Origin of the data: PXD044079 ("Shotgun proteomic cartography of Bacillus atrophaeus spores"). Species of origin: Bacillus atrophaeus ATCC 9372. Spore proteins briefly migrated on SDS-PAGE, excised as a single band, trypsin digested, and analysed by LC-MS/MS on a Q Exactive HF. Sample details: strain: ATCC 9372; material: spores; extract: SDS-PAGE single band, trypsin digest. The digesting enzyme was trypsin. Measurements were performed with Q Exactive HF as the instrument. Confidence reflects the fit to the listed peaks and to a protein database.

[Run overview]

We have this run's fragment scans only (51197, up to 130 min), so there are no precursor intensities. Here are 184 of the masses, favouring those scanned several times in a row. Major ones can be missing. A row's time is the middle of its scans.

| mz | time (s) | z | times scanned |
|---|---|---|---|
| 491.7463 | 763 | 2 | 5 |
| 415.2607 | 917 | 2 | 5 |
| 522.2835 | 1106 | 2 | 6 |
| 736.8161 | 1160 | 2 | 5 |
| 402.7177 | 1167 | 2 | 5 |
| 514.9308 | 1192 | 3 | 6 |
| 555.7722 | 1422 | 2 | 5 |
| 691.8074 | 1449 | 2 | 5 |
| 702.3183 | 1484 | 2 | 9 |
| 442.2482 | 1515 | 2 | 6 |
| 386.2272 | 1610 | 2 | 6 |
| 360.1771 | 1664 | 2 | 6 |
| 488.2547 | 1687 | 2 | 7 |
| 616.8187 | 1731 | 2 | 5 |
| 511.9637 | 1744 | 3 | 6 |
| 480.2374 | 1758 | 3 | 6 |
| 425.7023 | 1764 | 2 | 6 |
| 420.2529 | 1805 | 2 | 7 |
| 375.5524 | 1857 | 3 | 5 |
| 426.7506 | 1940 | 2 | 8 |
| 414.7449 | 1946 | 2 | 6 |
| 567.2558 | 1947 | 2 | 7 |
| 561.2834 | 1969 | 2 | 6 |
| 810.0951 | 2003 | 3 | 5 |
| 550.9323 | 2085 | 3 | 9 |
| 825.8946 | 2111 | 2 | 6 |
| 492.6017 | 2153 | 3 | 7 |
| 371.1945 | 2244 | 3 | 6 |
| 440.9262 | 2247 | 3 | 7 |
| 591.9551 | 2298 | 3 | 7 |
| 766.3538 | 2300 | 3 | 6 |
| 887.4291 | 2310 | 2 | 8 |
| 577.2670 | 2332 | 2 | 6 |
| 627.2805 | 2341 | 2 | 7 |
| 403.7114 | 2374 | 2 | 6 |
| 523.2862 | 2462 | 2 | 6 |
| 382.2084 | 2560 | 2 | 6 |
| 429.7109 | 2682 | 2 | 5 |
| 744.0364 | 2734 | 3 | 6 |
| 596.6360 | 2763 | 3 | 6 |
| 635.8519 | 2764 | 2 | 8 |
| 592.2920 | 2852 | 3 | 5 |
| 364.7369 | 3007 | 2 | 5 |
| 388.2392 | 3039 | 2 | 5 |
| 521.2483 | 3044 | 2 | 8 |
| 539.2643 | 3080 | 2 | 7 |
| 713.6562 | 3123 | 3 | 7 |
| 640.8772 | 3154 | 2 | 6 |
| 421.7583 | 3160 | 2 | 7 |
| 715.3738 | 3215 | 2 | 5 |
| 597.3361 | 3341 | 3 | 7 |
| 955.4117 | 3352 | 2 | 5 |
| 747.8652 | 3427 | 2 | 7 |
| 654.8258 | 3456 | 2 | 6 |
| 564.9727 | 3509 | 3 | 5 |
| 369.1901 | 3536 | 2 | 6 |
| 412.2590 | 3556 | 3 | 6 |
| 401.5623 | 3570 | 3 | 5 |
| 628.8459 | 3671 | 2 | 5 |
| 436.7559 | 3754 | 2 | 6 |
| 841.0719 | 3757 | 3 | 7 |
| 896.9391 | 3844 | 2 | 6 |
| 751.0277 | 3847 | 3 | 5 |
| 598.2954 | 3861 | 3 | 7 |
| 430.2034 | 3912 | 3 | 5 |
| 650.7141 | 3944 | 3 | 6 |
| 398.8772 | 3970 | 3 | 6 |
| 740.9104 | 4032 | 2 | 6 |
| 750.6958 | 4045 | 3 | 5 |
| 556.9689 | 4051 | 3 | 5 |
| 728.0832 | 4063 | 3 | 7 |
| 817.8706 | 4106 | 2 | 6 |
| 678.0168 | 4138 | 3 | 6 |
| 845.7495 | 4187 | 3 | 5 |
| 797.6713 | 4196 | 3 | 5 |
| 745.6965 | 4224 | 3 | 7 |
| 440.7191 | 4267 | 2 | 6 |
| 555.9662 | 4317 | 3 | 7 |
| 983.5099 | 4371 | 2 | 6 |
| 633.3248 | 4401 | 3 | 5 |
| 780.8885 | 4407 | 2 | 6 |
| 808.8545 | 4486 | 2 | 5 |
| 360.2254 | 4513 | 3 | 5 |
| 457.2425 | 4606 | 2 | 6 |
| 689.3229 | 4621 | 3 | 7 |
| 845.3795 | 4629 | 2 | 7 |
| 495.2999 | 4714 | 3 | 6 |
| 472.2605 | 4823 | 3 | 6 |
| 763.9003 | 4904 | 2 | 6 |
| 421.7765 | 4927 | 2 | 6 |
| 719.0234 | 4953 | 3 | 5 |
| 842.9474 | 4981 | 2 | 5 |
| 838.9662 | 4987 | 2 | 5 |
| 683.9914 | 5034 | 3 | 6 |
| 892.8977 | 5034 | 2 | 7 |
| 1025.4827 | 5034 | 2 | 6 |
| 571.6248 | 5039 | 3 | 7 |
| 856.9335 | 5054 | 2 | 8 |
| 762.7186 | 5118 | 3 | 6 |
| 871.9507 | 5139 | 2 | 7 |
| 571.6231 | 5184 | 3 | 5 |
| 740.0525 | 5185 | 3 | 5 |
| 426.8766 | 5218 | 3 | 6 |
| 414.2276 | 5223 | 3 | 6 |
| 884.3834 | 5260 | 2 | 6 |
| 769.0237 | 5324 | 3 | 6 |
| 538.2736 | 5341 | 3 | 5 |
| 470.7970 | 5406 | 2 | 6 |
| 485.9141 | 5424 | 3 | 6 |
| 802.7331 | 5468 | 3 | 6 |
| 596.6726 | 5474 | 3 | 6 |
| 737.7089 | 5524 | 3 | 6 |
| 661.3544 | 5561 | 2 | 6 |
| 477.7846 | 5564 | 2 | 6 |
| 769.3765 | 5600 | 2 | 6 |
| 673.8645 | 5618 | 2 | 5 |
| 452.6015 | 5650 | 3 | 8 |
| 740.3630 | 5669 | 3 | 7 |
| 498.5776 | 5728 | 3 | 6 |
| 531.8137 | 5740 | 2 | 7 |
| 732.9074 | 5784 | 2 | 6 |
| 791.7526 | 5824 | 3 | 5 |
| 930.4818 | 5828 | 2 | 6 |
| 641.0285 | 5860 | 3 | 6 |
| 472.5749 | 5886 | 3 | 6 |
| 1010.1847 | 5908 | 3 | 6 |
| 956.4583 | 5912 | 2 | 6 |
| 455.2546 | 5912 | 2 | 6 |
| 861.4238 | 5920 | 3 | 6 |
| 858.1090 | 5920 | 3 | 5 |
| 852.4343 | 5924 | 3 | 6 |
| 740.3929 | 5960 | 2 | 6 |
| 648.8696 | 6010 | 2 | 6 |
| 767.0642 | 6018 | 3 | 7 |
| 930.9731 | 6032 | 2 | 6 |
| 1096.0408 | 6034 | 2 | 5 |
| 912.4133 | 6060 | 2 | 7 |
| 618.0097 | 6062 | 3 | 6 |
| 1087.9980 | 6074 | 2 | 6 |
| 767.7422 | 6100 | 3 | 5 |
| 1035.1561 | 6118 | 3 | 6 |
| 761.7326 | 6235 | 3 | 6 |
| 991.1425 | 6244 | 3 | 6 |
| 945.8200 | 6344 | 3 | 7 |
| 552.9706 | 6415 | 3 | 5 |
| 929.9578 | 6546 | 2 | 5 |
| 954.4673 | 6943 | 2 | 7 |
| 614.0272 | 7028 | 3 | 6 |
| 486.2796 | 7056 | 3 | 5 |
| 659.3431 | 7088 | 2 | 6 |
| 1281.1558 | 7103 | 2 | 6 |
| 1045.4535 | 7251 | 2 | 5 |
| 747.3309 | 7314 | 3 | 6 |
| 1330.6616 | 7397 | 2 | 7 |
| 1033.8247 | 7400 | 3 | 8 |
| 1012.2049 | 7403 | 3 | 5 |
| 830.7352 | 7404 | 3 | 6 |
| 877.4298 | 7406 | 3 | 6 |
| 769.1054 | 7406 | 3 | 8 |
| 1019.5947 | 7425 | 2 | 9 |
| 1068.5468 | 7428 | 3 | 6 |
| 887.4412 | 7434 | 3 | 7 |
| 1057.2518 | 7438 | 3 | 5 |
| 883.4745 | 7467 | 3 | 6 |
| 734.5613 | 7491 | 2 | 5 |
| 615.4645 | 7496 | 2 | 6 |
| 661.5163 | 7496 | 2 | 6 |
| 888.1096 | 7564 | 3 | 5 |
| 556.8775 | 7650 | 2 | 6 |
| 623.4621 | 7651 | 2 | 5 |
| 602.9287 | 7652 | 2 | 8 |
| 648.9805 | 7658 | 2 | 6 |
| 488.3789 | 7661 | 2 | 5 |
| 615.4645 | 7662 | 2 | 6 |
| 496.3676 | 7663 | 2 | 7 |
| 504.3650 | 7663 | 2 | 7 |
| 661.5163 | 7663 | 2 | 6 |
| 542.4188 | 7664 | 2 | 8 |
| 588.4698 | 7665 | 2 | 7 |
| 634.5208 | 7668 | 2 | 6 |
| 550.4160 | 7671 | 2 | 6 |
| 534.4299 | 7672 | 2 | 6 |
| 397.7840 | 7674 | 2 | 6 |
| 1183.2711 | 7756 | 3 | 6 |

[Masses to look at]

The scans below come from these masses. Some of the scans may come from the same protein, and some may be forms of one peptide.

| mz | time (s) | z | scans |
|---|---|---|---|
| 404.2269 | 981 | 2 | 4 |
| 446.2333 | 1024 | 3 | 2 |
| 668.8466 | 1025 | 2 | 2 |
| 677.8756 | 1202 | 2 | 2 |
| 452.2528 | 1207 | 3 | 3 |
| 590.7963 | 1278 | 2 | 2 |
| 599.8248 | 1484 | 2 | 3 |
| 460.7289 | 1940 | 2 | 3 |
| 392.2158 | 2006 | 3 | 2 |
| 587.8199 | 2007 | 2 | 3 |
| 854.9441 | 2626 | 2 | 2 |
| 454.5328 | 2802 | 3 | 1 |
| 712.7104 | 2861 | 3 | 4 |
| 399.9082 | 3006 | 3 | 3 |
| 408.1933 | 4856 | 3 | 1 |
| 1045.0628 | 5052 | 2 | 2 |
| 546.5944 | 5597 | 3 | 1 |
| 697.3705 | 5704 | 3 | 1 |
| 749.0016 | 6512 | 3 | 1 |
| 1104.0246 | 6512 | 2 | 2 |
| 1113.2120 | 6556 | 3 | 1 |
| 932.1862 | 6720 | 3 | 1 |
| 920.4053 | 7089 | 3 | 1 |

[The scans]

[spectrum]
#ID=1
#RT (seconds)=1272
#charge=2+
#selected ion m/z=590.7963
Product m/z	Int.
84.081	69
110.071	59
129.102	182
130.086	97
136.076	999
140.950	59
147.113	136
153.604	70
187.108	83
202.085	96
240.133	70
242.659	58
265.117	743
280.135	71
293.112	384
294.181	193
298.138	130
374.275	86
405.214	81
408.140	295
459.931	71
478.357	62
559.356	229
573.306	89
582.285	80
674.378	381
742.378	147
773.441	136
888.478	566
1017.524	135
Top candidate: YEDVDGQKVK (confidence 99%)
Peaks accounted for: 147.113 = y1, 374.275 = y3, 559.356 = y5, 674.378 = y6, 773.441 = y7, 888.478 = y8, 1017.524 = y9, 293.112 = b2, 408.140 = b3, 129.102 = y1-H2O, 130.086 = y1-NH3, 265.117 = a2, 582.285 = precursor-NH3^2, 84.081 = Imm-K-NH3, 136.076 = Imm-Y

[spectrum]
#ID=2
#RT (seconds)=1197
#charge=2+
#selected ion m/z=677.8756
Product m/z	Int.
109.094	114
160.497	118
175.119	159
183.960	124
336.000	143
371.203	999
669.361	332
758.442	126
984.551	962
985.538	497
Top candidate: RVDPETGKVTPR (confidence 90%)
Peaks accounted for: 175.119 = y1, 758.442 = y7, 984.551 = y9, 371.203 = b3, 669.361 = precursor-NH3^2

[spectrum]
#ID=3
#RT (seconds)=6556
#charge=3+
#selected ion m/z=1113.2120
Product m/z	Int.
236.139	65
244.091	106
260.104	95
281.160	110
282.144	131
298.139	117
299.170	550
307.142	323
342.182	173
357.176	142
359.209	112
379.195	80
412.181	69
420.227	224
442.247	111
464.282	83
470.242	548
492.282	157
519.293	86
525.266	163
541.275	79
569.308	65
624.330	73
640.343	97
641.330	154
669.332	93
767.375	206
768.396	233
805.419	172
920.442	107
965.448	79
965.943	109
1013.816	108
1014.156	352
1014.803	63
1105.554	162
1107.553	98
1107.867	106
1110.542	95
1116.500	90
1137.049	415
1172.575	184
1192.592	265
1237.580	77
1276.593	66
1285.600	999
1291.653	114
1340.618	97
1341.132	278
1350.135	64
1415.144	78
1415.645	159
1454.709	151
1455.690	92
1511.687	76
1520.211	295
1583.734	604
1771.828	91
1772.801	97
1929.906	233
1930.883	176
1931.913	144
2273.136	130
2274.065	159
Top candidate: QAVPLMQPEAPFVGTGMEYVSGKDSGAAVIC[+57.0215]K (confidence 99%)
Peaks accounted for: 307.142 = y2, 420.227 = y3, 519.293 = y4, 805.419 = y8, 920.442 = y9, 1105.554 = y11, 1192.592 = y12, 1291.653 = y13, 1454.709 = y14, 1583.734 = y15, 1771.828 = y17, 1929.906 = y19, 965.448 = y19^2, 2273.136 = y22, 1137.049 = y22^2, 1172.575 = y23^2, 1285.600 = y25^2, 1415.144 = y27^2, 1520.211 = y29^2, 1013.816 = y29^3, 299.170 = b3, 640.343 = b6, 768.396 = b7, 1276.593 = y25-H2O^2, 1340.618 = y26-H2O^2, 1341.132 = y26-NH3^2, 1511.687 = y29-NH3^2, 281.160 = b3-H2O, 282.144 = b3-NH3, 379.195 = b4-NH3, 492.282 = b5-NH3, 1107.553 = precursor-NH3^3, 260.104 = internal-MQ, 298.139 = internal-PEA, 342.182 = internal-PLM, 470.242 = internal-PLMQ, 641.330 = internal-PEAPFV, 965.943 = y19^2 iso1, 1014.156 = y29^3 iso1, 1415.645 = y27^2 iso1

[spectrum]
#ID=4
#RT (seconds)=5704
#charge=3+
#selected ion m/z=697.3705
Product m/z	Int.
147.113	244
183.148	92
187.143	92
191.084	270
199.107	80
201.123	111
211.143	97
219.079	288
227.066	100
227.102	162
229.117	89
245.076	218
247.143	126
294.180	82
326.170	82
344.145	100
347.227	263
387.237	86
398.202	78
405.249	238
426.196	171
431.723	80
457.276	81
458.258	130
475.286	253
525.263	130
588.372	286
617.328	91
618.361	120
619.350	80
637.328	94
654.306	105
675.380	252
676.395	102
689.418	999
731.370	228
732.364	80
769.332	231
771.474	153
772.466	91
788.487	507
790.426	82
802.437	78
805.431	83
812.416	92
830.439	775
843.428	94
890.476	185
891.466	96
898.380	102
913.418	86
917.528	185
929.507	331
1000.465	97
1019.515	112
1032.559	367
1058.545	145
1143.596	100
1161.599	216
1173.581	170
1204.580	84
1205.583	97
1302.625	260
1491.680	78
Top candidate: KLYPN[+0.9840]GGVVEDEVTLQSIK (confidence 98%)
Peaks accounted for: 147.113 = y1, 347.227 = y3, 475.286 = y4, 588.372 = y5, 689.418 = y6, 788.487 = y7, 917.528 = y8, 1032.559 = y9, 1161.599 = y10, 843.428 = y16^2, 405.249 = b3, 617.328 = b5, 731.370 = b7, 830.439 = b8, 929.507 = b9, 1058.545 = b10, 1173.581 = b11, 1302.625 = b12, 457.276 = y4-H2O, 458.258 = y4-NH3, 1143.596 = y10-H2O, 387.237 = b3-H2O, 201.123 = internal-VT, 227.066 = internal-ED-H2O, 229.117 = internal-VE, 245.076 = internal-ED, 344.145 = internal-VED, 426.196 = internal-PN[+0.9840]GGV, 525.263 = internal-PN[+0.9840]GGVV

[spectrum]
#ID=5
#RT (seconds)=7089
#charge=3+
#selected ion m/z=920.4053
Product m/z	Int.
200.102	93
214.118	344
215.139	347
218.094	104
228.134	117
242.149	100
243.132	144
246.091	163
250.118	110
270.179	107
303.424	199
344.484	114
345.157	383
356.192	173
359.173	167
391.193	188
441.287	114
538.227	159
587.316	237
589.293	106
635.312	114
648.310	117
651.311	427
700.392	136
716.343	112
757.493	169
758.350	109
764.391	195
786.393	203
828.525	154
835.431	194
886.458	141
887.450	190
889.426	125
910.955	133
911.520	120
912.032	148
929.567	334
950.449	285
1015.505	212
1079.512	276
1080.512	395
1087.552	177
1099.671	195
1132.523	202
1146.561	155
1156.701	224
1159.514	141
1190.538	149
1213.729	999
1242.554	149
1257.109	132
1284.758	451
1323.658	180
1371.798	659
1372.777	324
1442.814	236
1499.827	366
Top candidate: NVMVGFMTWDGYNYEDAIIM[+15.9949]SER at M+2 (confidence 95%); alternatively NVMVGFMTWDGYN[+0.9840]YEDAIIM[+15.9949]SER at M+1 (confidence 5%)
The 1 Da shift has two readings: isotope or deamidation.
Peaks accounted for under the best match: 391.193 = y3, 538.227 = y4, 651.311 = y5, 764.391 = y6, 835.431 = y7, 950.449 = y8, 1079.512 = y9, 1242.554 = y10, 214.118 = b2, 345.157 = b3, 648.310 = b6, 587.316 = y5-CH4SO, 700.392 = y6-CH4SO, 886.458 = y8-CH4SO, 1015.505 = y9-CH4SO, 1080.512 = y9 iso1

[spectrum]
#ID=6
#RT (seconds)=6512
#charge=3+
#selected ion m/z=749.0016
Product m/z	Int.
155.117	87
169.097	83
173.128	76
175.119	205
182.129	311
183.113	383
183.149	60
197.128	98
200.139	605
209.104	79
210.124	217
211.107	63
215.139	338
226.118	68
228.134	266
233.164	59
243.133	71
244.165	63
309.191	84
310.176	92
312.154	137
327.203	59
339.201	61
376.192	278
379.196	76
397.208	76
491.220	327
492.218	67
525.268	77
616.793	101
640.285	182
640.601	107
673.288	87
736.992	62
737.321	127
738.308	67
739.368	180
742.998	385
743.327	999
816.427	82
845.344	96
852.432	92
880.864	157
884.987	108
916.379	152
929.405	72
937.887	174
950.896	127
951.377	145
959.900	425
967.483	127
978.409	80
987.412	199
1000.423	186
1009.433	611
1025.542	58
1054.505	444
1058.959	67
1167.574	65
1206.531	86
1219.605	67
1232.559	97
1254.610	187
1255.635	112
Top candidate: QVVSAATAC[+57.0215]IPFLENDDSNR, carrying a calcium ion in place of two protons (+37.947 Da) at an undetermined site (confidence 40%)
Peaks accounted for: 175.119 = y1, 376.192 = y3, 491.220 = y4, 845.344 = y14^2, 880.864 = y15^2, 916.379 = y16^2, 959.900 = y17^2, 1009.433 = y18^2, 673.288 = y18^3, 1058.959 = y19^2, 228.134 = b2, 327.203 = b3, 950.896 = y17-H2O^2, 951.377 = y17-NH3^2, 1000.423 = y18-H2O^2, 210.124 = b2-H2O, 211.107 = b2-NH3, 309.191 = b3-H2O, 310.176 = b3-NH3, 397.208 = b4-NH3, 200.139 = a2, 742.998 = precursor-H2O^3, 743.327 = precursor-NH3^3

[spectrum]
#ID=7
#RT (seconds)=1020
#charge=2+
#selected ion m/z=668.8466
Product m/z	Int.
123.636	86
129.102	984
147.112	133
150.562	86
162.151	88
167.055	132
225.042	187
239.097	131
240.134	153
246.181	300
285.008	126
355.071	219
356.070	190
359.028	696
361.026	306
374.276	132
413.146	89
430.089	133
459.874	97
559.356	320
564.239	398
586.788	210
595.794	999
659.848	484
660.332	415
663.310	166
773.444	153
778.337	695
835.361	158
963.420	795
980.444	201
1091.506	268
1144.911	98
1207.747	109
Relative to scan 1, this peptide measures about 156.10 Da heavier. The peaks in common include scan 1's y1, y3, y5 and y7. Moved by the same mass: scan 1's b3 to 564.239 (b4 here).
Top candidate: RYEDVDGQKVK (confidence 99%)
Peaks accounted for: 147.112 = y1, 246.181 = y2, 374.276 = y3, 559.356 = y5, 773.444 = y7, 564.239 = b4, 663.310 = b5, 778.337 = b6, 835.361 = b7, 963.420 = b8, 1091.506 = b9, 595.794 = b10^2, 129.102 = y1-H2O, 586.788 = b10-H2O^2, 659.848 = precursor-H2O^2, 660.332 = precursor-NH3^2

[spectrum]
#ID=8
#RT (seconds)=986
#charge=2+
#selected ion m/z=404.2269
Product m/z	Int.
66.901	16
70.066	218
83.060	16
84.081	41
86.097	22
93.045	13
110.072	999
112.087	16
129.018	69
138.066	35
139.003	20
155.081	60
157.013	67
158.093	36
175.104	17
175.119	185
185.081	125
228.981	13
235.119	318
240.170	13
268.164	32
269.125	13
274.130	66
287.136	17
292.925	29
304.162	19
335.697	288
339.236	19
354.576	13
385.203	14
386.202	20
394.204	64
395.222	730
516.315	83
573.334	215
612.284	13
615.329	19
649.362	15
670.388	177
Top candidate: HPGIVER (confidence 99%)
Peaks accounted for: 175.119 = y1, 304.162 = y2, 516.315 = y4, 573.334 = y5, 670.388 = y6, 335.697 = y6^2, 235.119 = b2, 158.093 = y1-NH3, 287.136 = y2-NH3, 386.202 = y3-NH3, 274.130 = b3-H2O, 615.329 = b6-H2O, 395.222 = precursor-H2O^2, 155.081 = internal-PG, 268.164 = internal-PGI, 70.066 = Imm-P, 86.097 = Imm-L/I, 110.072 = Imm-H, 112.087 = Imm-R-NH3

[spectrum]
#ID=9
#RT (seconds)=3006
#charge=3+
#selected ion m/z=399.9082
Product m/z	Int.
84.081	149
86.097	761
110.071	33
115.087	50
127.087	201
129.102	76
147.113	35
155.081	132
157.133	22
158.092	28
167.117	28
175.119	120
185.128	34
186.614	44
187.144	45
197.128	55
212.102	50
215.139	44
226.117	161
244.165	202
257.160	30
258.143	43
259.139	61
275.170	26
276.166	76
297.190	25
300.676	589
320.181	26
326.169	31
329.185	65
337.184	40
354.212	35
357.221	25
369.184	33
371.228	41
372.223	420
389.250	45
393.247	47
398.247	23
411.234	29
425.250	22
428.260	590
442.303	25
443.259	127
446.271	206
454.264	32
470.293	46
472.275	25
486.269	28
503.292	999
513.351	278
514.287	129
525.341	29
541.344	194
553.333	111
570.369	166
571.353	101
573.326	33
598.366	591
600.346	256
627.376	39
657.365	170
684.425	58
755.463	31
Top candidate: RLSALGPGGLTR (confidence 99%)
Peaks accounted for: 175.119 = y1, 276.166 = y2, 389.250 = y3, 446.271 = y4, 503.292 = y5, 600.346 = y6, 300.676 = y6^2, 657.365 = y7, 329.185 = y7^2, 357.221 = b3, 428.260 = b4, 541.344 = b5, 598.366 = b6, 158.092 = y1-NH3, 259.139 = y2-NH3, 372.223 = y3-NH3, 186.614 = y3-NH3^2, 486.269 = y5-NH3, 320.181 = y7-H2O^2, 127.087 = b2-NH3^2, 411.234 = b4-NH3, 513.351 = a5, 570.369 = a6, 155.081 = internal-GP, 157.133 = internal-AL-CO, 185.128 = internal-AL, 187.144 = internal-LT-CO, 197.128 = internal-LT-H2O, 212.102 = internal-GPG, 215.139 = internal-LT, 86.097 = Imm-L/I

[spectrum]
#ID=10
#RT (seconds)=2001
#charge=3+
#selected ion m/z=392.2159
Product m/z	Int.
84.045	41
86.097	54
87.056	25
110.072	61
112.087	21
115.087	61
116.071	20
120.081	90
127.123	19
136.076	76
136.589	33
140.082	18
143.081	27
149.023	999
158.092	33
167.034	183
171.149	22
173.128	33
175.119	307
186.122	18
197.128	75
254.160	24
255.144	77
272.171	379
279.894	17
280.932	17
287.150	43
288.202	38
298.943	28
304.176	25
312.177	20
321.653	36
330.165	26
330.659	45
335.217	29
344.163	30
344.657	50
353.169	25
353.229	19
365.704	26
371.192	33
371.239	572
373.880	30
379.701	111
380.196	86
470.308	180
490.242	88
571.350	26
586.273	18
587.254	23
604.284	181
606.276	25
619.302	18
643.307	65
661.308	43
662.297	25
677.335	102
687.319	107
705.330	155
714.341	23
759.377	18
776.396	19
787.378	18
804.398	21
Top candidate: FRGENTVVPR (confidence 99%)
Peaks accounted for: 175.119 = y1, 272.171 = y2, 136.589 = y2^2, 371.239 = y3, 186.122 = y3^2, 470.308 = y4, 571.350 = y5, 304.176 = b2, 490.242 = b4, 604.284 = b5, 705.330 = b6, 353.169 = b6^2, 804.398 = b7, 158.092 = y1-NH3, 254.160 = y2-H2O, 255.144 = y2-NH3, 353.229 = y3-H2O, 287.150 = b2-NH3, 586.273 = b5-H2O, 587.254 = b5-NH3, 687.319 = b6-H2O, 344.163 = b6-H2O^2, 344.657 = b6-NH3^2, 787.378 = b7-NH3, 677.335 = a6, 197.128 = internal-VP, 84.045 = Imm-E-H2O, 87.056 = Imm-N, 112.087 = Imm-R-NH3, 120.081 = Imm-F

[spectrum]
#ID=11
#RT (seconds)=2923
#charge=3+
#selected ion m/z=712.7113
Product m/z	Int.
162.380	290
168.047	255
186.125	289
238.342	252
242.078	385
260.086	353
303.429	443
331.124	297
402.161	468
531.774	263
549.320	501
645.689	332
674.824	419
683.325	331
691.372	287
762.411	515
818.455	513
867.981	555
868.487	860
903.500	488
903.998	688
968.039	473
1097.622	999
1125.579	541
Top candidate: DSGAAVIC[+57.0215]KHPGIVERVEAK (confidence 90%)
Peaks accounted for: 1097.622 = y10, 549.320 = y10^2, 818.455 = y14^2, 867.981 = y15^2, 903.500 = y16^2, 260.086 = b3, 331.124 = b4, 402.161 = b5, 242.078 = b3-H2O, 868.487 = y15^2 iso1, 903.998 = y16^2 iso1

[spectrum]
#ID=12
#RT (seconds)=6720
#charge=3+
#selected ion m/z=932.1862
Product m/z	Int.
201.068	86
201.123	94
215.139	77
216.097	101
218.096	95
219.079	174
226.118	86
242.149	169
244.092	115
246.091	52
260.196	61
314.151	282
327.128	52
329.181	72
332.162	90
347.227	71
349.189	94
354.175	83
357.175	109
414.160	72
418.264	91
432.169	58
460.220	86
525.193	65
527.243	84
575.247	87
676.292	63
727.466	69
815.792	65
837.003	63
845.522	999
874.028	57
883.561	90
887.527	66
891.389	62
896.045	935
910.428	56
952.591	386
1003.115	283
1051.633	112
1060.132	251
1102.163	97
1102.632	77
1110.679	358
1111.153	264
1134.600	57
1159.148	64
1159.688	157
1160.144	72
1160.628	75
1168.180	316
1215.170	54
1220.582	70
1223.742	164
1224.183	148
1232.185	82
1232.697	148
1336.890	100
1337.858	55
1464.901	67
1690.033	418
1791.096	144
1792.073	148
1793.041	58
Top candidate: MSIQDTNTITPQQLINIRPVIASIK (confidence 99%)
Peaks accounted for: 260.196 = y2, 347.227 = y3, 418.264 = y4, 727.466 = y7, 883.561 = y8, 1110.679 = y10, 1464.901 = y13, 1690.033 = y15, 845.522 = y15^2, 1791.096 = y16, 896.045 = y16^2, 952.591 = y17^2, 1003.115 = y18^2, 1060.132 = y19^2, 1168.180 = y21^2, 1232.185 = y22^2, 219.079 = b2, 332.162 = b3, 460.220 = b4, 575.247 = b5, 676.292 = b6, 891.389 = b8, 201.123 = y4-NH3^2, 837.003 = y15-NH3^2, 887.527 = y16-NH3^2, 1051.633 = y19-NH3^2, 1159.148 = y21-H2O^2, 201.068 = b2-H2O, 314.151 = b3-H2O, 215.139 = internal-TI, 216.097 = internal-TN, 226.118 = internal-PQ, 242.149 = internal-IQ, 244.092 = internal-QD, 329.181 = internal-SIQ, 354.175 = internal-PQQ, 357.175 = internal-IQD, 432.169 = internal-DTNT, 1232.697 = y22^2 iso1

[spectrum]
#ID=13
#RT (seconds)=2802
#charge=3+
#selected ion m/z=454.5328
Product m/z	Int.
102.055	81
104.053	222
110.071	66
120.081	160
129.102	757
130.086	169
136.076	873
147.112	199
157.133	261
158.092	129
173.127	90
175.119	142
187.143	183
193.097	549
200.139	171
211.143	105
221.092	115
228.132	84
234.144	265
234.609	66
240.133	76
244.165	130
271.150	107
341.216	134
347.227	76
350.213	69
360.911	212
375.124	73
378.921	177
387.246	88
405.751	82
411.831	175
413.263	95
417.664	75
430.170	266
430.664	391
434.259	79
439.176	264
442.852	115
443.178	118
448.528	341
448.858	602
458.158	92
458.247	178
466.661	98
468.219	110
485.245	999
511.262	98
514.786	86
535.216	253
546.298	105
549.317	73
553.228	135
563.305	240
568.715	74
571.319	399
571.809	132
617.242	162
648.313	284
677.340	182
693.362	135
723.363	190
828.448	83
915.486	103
Top candidate: NRVDYMDVSPK plus a calcium ion in place of two protons (+37.947 Da), site not determined (confidence 90%)
Peaks accounted for: 147.112 = y1, 244.165 = y2, 439.176 = y7^2, 271.150 = b2, 485.245 = b4, 648.313 = b5, 466.661 = b7^2, 129.102 = y1-H2O, 130.086 = y1-NH3, 430.170 = y7-H2O^2, 430.664 = y7-NH3^2, 468.219 = b4-NH3, 448.528 = precursor-H2O^3, 448.858 = precursor-NH3^3, 104.053 = Imm-M, 136.076 = Imm-Y

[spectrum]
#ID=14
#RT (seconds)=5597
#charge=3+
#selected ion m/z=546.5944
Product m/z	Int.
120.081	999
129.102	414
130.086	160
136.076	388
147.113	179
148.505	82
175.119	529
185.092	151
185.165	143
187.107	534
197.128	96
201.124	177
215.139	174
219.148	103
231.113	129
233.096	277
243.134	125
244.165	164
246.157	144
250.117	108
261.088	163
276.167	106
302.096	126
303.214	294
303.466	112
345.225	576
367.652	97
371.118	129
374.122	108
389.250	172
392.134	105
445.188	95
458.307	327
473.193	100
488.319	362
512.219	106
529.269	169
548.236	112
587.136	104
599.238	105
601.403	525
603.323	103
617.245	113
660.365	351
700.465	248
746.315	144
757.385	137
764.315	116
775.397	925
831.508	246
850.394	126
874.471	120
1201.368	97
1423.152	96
Top candidate: LDDEGSFVDDSIVAR (confidence 99%)
Peaks accounted for: 175.119 = y1, 246.157 = y2, 345.225 = y3, 458.307 = y4, 660.365 = y6, 775.397 = y7, 874.471 = y8, 473.193 = b4, 617.245 = b6, 764.315 = b7, 757.385 = y7-H2O, 599.238 = b6-H2O, 201.124 = a2, 120.081 = Imm-F

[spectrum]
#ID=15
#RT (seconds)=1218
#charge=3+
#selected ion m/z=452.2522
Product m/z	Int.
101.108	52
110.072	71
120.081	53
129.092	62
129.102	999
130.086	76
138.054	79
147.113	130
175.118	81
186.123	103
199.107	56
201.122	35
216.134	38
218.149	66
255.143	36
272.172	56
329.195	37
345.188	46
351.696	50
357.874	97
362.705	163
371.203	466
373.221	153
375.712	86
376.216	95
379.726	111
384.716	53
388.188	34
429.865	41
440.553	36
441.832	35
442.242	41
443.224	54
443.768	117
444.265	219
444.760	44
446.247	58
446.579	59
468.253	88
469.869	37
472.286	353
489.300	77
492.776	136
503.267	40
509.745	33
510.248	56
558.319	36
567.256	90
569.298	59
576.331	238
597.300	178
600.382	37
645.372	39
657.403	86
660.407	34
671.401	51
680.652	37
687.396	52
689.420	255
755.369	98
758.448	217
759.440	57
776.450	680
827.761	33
Same neutral mass as scan 2, in a different charge state and at about the same time. Shared peaks include that scan's b3, y1 and y7.
Top candidate: RVDPETGKVTPR (confidence 99%)
Peaks accounted for: 175.118 = y1, 272.172 = y2, 373.221 = y3, 472.286 = y4, 600.382 = y5, 657.403 = y6, 758.448 = y7, 379.726 = y7^2, 492.776 = y9^2, 371.203 = b3, 468.253 = b4, 597.300 = b5, 755.369 = b7, 442.242 = b8^2, 255.143 = y2-NH3, 120.081 = b2-NH3^2, 446.247 = precursor-H2O^3, 446.579 = precursor-NH3^3, 101.108 = Imm-K
Likely co-fragmented peptide: KSISLGTAK [z=2] - 147.113 = y1, 216.134 = b2, 218.149 = y2, 376.216 = y4, 489.300 = y5, 576.331 = y6, 689.420 = y7, 776.450 = y8

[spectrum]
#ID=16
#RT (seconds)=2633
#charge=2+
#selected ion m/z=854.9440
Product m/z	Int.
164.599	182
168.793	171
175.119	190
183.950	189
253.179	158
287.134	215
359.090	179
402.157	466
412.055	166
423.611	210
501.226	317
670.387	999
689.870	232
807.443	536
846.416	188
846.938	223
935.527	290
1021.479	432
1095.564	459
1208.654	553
Relative to scan 11, this peptide measures about 427.24 Da lighter. Shared peaks include that scan's b5. Moved by the same mass, divided by the ion's charge: that scan's y10 to 670.387 (y6 here), y16^2 to 689.870 (y12^2 here).
Top candidate: DSGAAVIC[+57.0215]KHPGIVER (confidence 90%)
Peaks accounted for: 175.119 = y1, 670.387 = y6, 807.443 = y7, 935.527 = y8, 1095.564 = y9, 1208.654 = y10, 689.870 = y12^2, 402.157 = b5, 501.226 = b6, 287.134 = y2-NH3, 1021.479 = b10-H2O, 846.416 = precursor-NH3^2

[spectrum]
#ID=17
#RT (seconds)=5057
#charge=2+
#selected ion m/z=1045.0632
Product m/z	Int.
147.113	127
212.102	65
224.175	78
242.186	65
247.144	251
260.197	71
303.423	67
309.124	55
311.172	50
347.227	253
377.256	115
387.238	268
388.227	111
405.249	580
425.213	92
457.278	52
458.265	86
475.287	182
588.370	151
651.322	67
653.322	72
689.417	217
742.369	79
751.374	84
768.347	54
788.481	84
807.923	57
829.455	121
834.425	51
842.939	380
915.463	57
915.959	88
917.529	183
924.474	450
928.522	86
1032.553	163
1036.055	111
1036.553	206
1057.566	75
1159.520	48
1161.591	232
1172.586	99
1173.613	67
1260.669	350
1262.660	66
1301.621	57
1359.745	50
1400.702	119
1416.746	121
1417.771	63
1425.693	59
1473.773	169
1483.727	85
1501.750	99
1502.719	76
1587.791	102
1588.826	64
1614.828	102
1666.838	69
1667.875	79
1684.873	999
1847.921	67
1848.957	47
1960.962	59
Compared with scan 4, the neutral mass is about 0.98 Da lighter. Recurring here: scan 4's y3, y4, y5, y6, y7, y8, y9 and y10. Moved by the same mass: that scan's b8 to 829.455, b9 to 928.522, b10 to 1057.566, b11 to 1172.586, b12 to 1301.621.
Top candidate: KLYPNGGVVEDEVTLQSIK (confidence 99%)
Peaks accounted for: 147.113 = y1, 260.197 = y2, 347.227 = y3, 475.287 = y4, 588.370 = y5, 689.417 = y6, 788.481 = y7, 917.529 = y8, 1032.553 = y9, 1161.591 = y10, 1260.669 = y11, 1359.745 = y12, 1416.746 = y13, 1473.773 = y14, 1684.873 = y16, 842.939 = y16^2, 1847.921 = y17, 924.474 = y17^2, 242.186 = b2, 405.249 = b3, 829.455 = b8, 928.522 = b9, 1057.566 = b10, 1172.586 = b11, 1301.621 = b12, 651.322 = b12^2, 1400.702 = b13, 1501.750 = b14, 751.374 = b14^2, 1614.828 = b15, 807.923 = b15^2, 915.463 = b17^2, 457.278 = y4-H2O, 458.265 = y4-NH3, 834.425 = y16-NH3^2, 915.959 = y17-NH3^2, 224.175 = b2-H2O, 387.238 = b3-H2O, 388.227 = b3-NH3, 1483.727 = b14-H2O, 742.369 = b14-H2O^2, 377.256 = a3, 1036.055 = precursor-H2O^2, 1036.553 = precursor-NH3^2, 212.102 = internal-PN, 425.213 = internal-PNGGV

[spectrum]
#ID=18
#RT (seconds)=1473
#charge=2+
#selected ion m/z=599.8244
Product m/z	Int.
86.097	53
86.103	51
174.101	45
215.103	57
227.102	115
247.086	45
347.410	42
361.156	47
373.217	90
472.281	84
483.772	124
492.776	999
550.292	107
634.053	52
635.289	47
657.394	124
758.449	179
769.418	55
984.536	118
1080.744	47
Relative to scan 15, the neutral mass is about 156.10 Da lighter. The peaks in common include that scan's y3, y4, y6, y7 and y9^2. Shifted by that mass: that scan's b3 to 215.103 (b2 here).
Top candidate: VDPETGKVTPR (confidence 99%)
Peaks accounted for: 373.217 = y3, 472.281 = y4, 657.394 = y6, 758.449 = y7, 984.536 = y9, 492.776 = y9^2, 550.292 = y10^2, 215.103 = b2, 483.772 = y9-H2O^2, 227.102 = internal-PE

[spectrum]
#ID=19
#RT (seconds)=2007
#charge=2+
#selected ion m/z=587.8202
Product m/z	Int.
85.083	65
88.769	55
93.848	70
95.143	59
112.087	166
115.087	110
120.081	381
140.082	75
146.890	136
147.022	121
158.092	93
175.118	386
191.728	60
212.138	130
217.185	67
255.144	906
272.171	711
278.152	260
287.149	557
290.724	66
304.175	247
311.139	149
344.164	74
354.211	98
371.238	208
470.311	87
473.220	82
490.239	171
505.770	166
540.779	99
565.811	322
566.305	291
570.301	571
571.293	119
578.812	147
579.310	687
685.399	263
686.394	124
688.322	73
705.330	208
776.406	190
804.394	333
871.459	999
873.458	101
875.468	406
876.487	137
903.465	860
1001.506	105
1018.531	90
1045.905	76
Same neutral mass as scan 10, in a different charge state and at about the same time. Recurring here: scan 10's b2, b4, b6, b7, y1, y2, y3 and y4.
Top candidate: FRGENTVVPR (confidence 99%)
Peaks accounted for: 175.118 = y1, 272.171 = y2, 371.238 = y3, 470.311 = y4, 685.399 = y6, 871.459 = y8, 304.175 = b2, 490.239 = b4, 705.330 = b6, 804.394 = b7, 903.465 = b8, 158.092 = y1-NH3, 255.144 = y2-NH3, 354.211 = y3-NH3, 505.770 = y9-NH3^2, 287.149 = b2-NH3, 344.164 = b6-H2O^2, 776.406 = a7, 875.468 = a8, 578.812 = precursor-H2O^2, 579.310 = precursor-NH3^2, 112.087 = Imm-R-NH3, 120.081 = Imm-F

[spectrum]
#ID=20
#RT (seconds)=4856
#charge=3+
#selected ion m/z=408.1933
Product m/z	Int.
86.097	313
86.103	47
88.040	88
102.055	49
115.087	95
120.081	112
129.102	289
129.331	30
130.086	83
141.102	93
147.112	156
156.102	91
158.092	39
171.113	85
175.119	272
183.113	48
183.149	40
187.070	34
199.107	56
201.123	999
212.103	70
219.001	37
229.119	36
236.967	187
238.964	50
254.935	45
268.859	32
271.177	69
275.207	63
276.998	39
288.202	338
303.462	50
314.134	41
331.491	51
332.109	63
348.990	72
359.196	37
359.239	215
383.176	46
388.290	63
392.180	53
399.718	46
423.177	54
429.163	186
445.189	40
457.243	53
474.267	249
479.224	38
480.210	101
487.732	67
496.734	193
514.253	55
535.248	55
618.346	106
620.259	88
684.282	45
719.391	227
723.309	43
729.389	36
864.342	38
Top candidate: DIPNVGEDALR + an aluminium ion in place of three protons (+23.958 Da) (site open) (confidence 90%)
Peaks accounted for: 175.119 = y1, 288.202 = y2, 359.239 = y3, 474.267 = y4, 314.134 = y5^2, 684.282 = y6, 392.180 = y7^2, 229.119 = b2, 864.342 = b8, 158.092 = y1-NH3, 271.177 = y2-NH3, 457.243 = y4-NH3, 383.176 = y7-H2O^2, 88.040 = a1, 201.123 = a2, 187.070 = internal-DA, 212.103 = internal-PN, 86.097 = Imm-L/I

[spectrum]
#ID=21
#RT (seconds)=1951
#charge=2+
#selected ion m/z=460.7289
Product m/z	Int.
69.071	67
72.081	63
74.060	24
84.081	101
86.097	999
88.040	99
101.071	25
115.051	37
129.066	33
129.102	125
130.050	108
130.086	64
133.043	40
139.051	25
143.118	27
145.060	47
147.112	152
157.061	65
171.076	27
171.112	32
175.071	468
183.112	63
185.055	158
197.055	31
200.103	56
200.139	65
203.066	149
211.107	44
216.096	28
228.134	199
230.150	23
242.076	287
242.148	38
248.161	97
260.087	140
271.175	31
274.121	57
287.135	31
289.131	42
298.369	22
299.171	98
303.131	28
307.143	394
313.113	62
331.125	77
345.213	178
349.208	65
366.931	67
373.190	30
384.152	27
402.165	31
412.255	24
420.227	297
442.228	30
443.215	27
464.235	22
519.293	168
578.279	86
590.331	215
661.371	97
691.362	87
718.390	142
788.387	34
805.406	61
Compared with scan 16, the neutral mass is about 788.43 Da lighter. Shared peaks include that scan's b5. Shifted by that mass: scan 16's y9 to 307.143 (y2 here), y10 to 420.227 (y3 here).
Top candidate: DSGAAVIC[+57.0215]K (confidence 99%)
Peaks accounted for: 147.112 = y1, 307.143 = y2, 420.227 = y3, 519.293 = y4, 590.331 = y5, 661.371 = y6, 718.390 = y7, 203.066 = b2, 260.087 = b3, 331.125 = b4, 402.165 = b5, 129.102 = y1-H2O, 130.086 = y1-NH3, 289.131 = y2-H2O, 185.055 = b2-H2O, 242.076 = b3-H2O, 313.113 = b4-H2O, 384.152 = b5-H2O, 88.040 = a1, 175.071 = a2, 303.131 = a4, 101.071 = internal-GA-CO, 129.066 = internal-GA, 143.118 = internal-AV-CO, 145.060 = internal-SG, 171.112 = internal-AV, 200.103 = internal-GAA, 216.096 = internal-SGA, 242.148 = internal-AAV, 274.121 = internal-IC[+57.0215], 287.135 = internal-SGAA, 299.171 = internal-GAAV, 373.190 = internal-VIC[+57.0215], 72.081 = Imm-V, 84.081 = Imm-K-NH3, 86.097 = Imm-L/I, 133.043 = Imm-C(cam)
Likely co-fragmented peptide: ININDTTK [z=2] - 228.134 = b2, 248.161 = y2, 349.208 = y3, 464.235 = y4, 578.279 = y5, 691.362 = y6, 805.406 = y7

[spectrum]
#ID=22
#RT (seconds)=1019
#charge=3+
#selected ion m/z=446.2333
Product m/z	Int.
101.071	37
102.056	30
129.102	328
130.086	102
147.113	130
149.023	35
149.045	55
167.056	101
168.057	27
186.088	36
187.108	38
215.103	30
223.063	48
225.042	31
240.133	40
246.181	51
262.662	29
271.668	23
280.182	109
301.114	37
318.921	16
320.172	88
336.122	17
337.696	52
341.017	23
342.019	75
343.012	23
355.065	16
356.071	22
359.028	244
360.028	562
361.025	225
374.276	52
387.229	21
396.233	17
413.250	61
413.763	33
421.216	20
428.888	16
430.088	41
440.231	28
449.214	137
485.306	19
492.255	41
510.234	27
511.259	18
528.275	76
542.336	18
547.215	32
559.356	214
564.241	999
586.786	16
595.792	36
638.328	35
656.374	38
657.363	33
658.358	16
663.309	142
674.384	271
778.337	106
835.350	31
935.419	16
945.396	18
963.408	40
Same neutral mass as scan 7, at another charge and at about the same time. Shared peaks include scan 7's b6, b7, b8, b10^2, y1, y2, y3 and y5.
Top candidate: RYEDVDGQKVK (confidence 99%)
Peaks accounted for: 147.113 = y1, 246.181 = y2, 374.276 = y3, 559.356 = y5, 280.182 = y5^2, 674.384 = y6, 337.696 = y6^2, 387.229 = y7^2, 320.172 = b2, 449.214 = b3, 564.241 = b4, 663.309 = b5, 778.337 = b6, 835.350 = b7, 963.408 = b8, 595.792 = b10^2, 129.102 = y1-H2O, 130.086 = y1-NH3, 485.306 = y4-NH3, 271.668 = y5-NH3^2, 656.374 = y6-H2O, 657.363 = y6-NH3, 547.215 = b4-NH3, 586.786 = b10-H2O^2, 421.216 = a3, 935.419 = a8, 440.231 = precursor-H2O^3, 186.088 = internal-GQ, 187.108 = internal-DV-CO, 215.103 = internal-DV, 301.114 = internal-DGQ, 413.250 = internal-GQKV, 101.071 = Imm-Q, 102.056 = Imm-E

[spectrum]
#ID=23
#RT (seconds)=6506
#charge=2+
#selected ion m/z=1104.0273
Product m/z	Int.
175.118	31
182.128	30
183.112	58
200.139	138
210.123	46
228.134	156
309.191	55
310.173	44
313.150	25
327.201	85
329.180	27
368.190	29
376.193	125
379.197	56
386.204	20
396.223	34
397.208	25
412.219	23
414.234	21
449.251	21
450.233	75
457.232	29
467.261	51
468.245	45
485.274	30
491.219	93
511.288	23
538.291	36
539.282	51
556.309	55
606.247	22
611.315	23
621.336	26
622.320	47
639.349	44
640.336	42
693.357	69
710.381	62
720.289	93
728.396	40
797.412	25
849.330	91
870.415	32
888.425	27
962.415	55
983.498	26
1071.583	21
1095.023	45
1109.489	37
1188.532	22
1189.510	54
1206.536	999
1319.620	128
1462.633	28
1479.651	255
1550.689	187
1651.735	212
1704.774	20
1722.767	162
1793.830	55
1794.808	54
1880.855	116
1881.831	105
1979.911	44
Top candidate: QVVSAATAC[+57.0215]IPFLENDDSNR (confidence 99%)
Peaks accounted for: 175.118 = y1, 376.193 = y3, 491.219 = y4, 606.247 = y5, 720.289 = y6, 849.330 = y7, 962.415 = y8, 1109.489 = y9, 1206.536 = y10, 1319.620 = y11, 1479.651 = y12, 1550.689 = y13, 1651.735 = y14, 1722.767 = y15, 1880.855 = y17, 1979.911 = y18, 228.134 = b2, 327.201 = b3, 414.234 = b4, 485.274 = b5, 556.309 = b6, 728.396 = b8, 888.425 = b9, 1188.532 = y10-H2O, 1189.510 = y10-NH3, 1462.633 = y12-NH3, 1704.774 = y15-H2O, 210.123 = b2-H2O, 309.191 = b3-H2O, 310.173 = b3-NH3, 396.223 = b4-H2O, 397.208 = b4-NH3, 467.261 = b5-H2O, 468.245 = b5-NH3, 538.291 = b6-H2O, 539.282 = b6-NH3, 639.349 = b7-H2O, 710.381 = b8-H2O, 870.415 = b9-H2O, 983.498 = b10-H2O, 200.139 = a2, 1095.023 = precursor-H2O^2, 329.180 = internal-VSAA

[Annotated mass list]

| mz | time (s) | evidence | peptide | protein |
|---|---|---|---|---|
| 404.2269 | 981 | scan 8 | HPGIVER | rpoB |
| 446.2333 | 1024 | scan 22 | RYEDVDGQKVK | rpoB |
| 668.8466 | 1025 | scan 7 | RYEDVDGQKVK | rpoB |
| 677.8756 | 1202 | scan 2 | RVDPETGKVTPR | rpoB |
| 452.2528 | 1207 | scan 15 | RVDPETGKVTPR | rpoB |
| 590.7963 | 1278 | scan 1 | YEDVDGQKVK | rpoB |
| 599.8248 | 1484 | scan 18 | VDPETGKVTPR | rpoB |
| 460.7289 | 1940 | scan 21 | DSGAAVIC[+57.0215]K | rpoB |
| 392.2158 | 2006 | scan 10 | FRGENTVVPR | rpoB |
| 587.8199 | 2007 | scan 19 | FRGENTVVPR | rpoB |
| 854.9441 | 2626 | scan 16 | DSGAAVIC[+57.0215]KHPGIVER | rpoB |
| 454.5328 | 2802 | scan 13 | NRVDYMDVSPK with a calcium ion in place of two protons (+37.947 Da); the site is not settled | rpoB |
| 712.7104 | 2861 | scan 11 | DSGAAVIC[+57.0215]KHPGIVERVEAK | rpoB |
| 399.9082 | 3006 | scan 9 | RLSALGPGGLTR | rpoB |
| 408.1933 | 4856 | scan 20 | DIPNVGEDALR and an aluminium ion in place of three protons (+23.958 Da), position not fixed by the fragments | rpoB |
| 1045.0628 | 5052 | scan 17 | KLYPNGGVVEDEVTLQSIK | rpoB |
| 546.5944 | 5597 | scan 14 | LDDEGSFVDDSIVAR | rpoB |
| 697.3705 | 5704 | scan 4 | KLYPN[+0.9840]GGVVEDEVTLQSIK | rpoB |
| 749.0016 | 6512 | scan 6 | QVVSAATAC[+57.0215]IPFLENDDSNR + a calcium ion in place of two protons (+37.947 Da) (site open) (only a guess) | rpoB, if the peptide is right |
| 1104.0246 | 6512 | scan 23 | QVVSAATAC[+57.0215]IPFLENDDSNR | rpoB |
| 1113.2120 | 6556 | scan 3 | QAVPLMQPEAPFVGTGMEYVSGKDSGAAVIC[+57.0215]K | rpoB |
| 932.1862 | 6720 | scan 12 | MSIQDTNTITPQQLINIRPVIASIK | rpoB |
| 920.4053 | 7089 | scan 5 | NVMVGFMTWDGYNYEDAIIM[+15.9949]SER at M+2 | rpoB |

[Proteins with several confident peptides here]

- Scans 1, 2, 3, 4, 5, 7, 8, 9, 10, 11, 12, 13, 14, 15, 16, 17, 18, 19, 20, 21, 22 and 23: 18 peptides of DNA-directed RNA polymerase subunit beta (rpoB, A0ABM5M3Q1). These scans cover residues 330-348, 435-459, 485-496, 549-560, 581-636, 646-688, 694-704, 758-780 and 812-822 of its 1194 residues. Scan 6 may belong here too.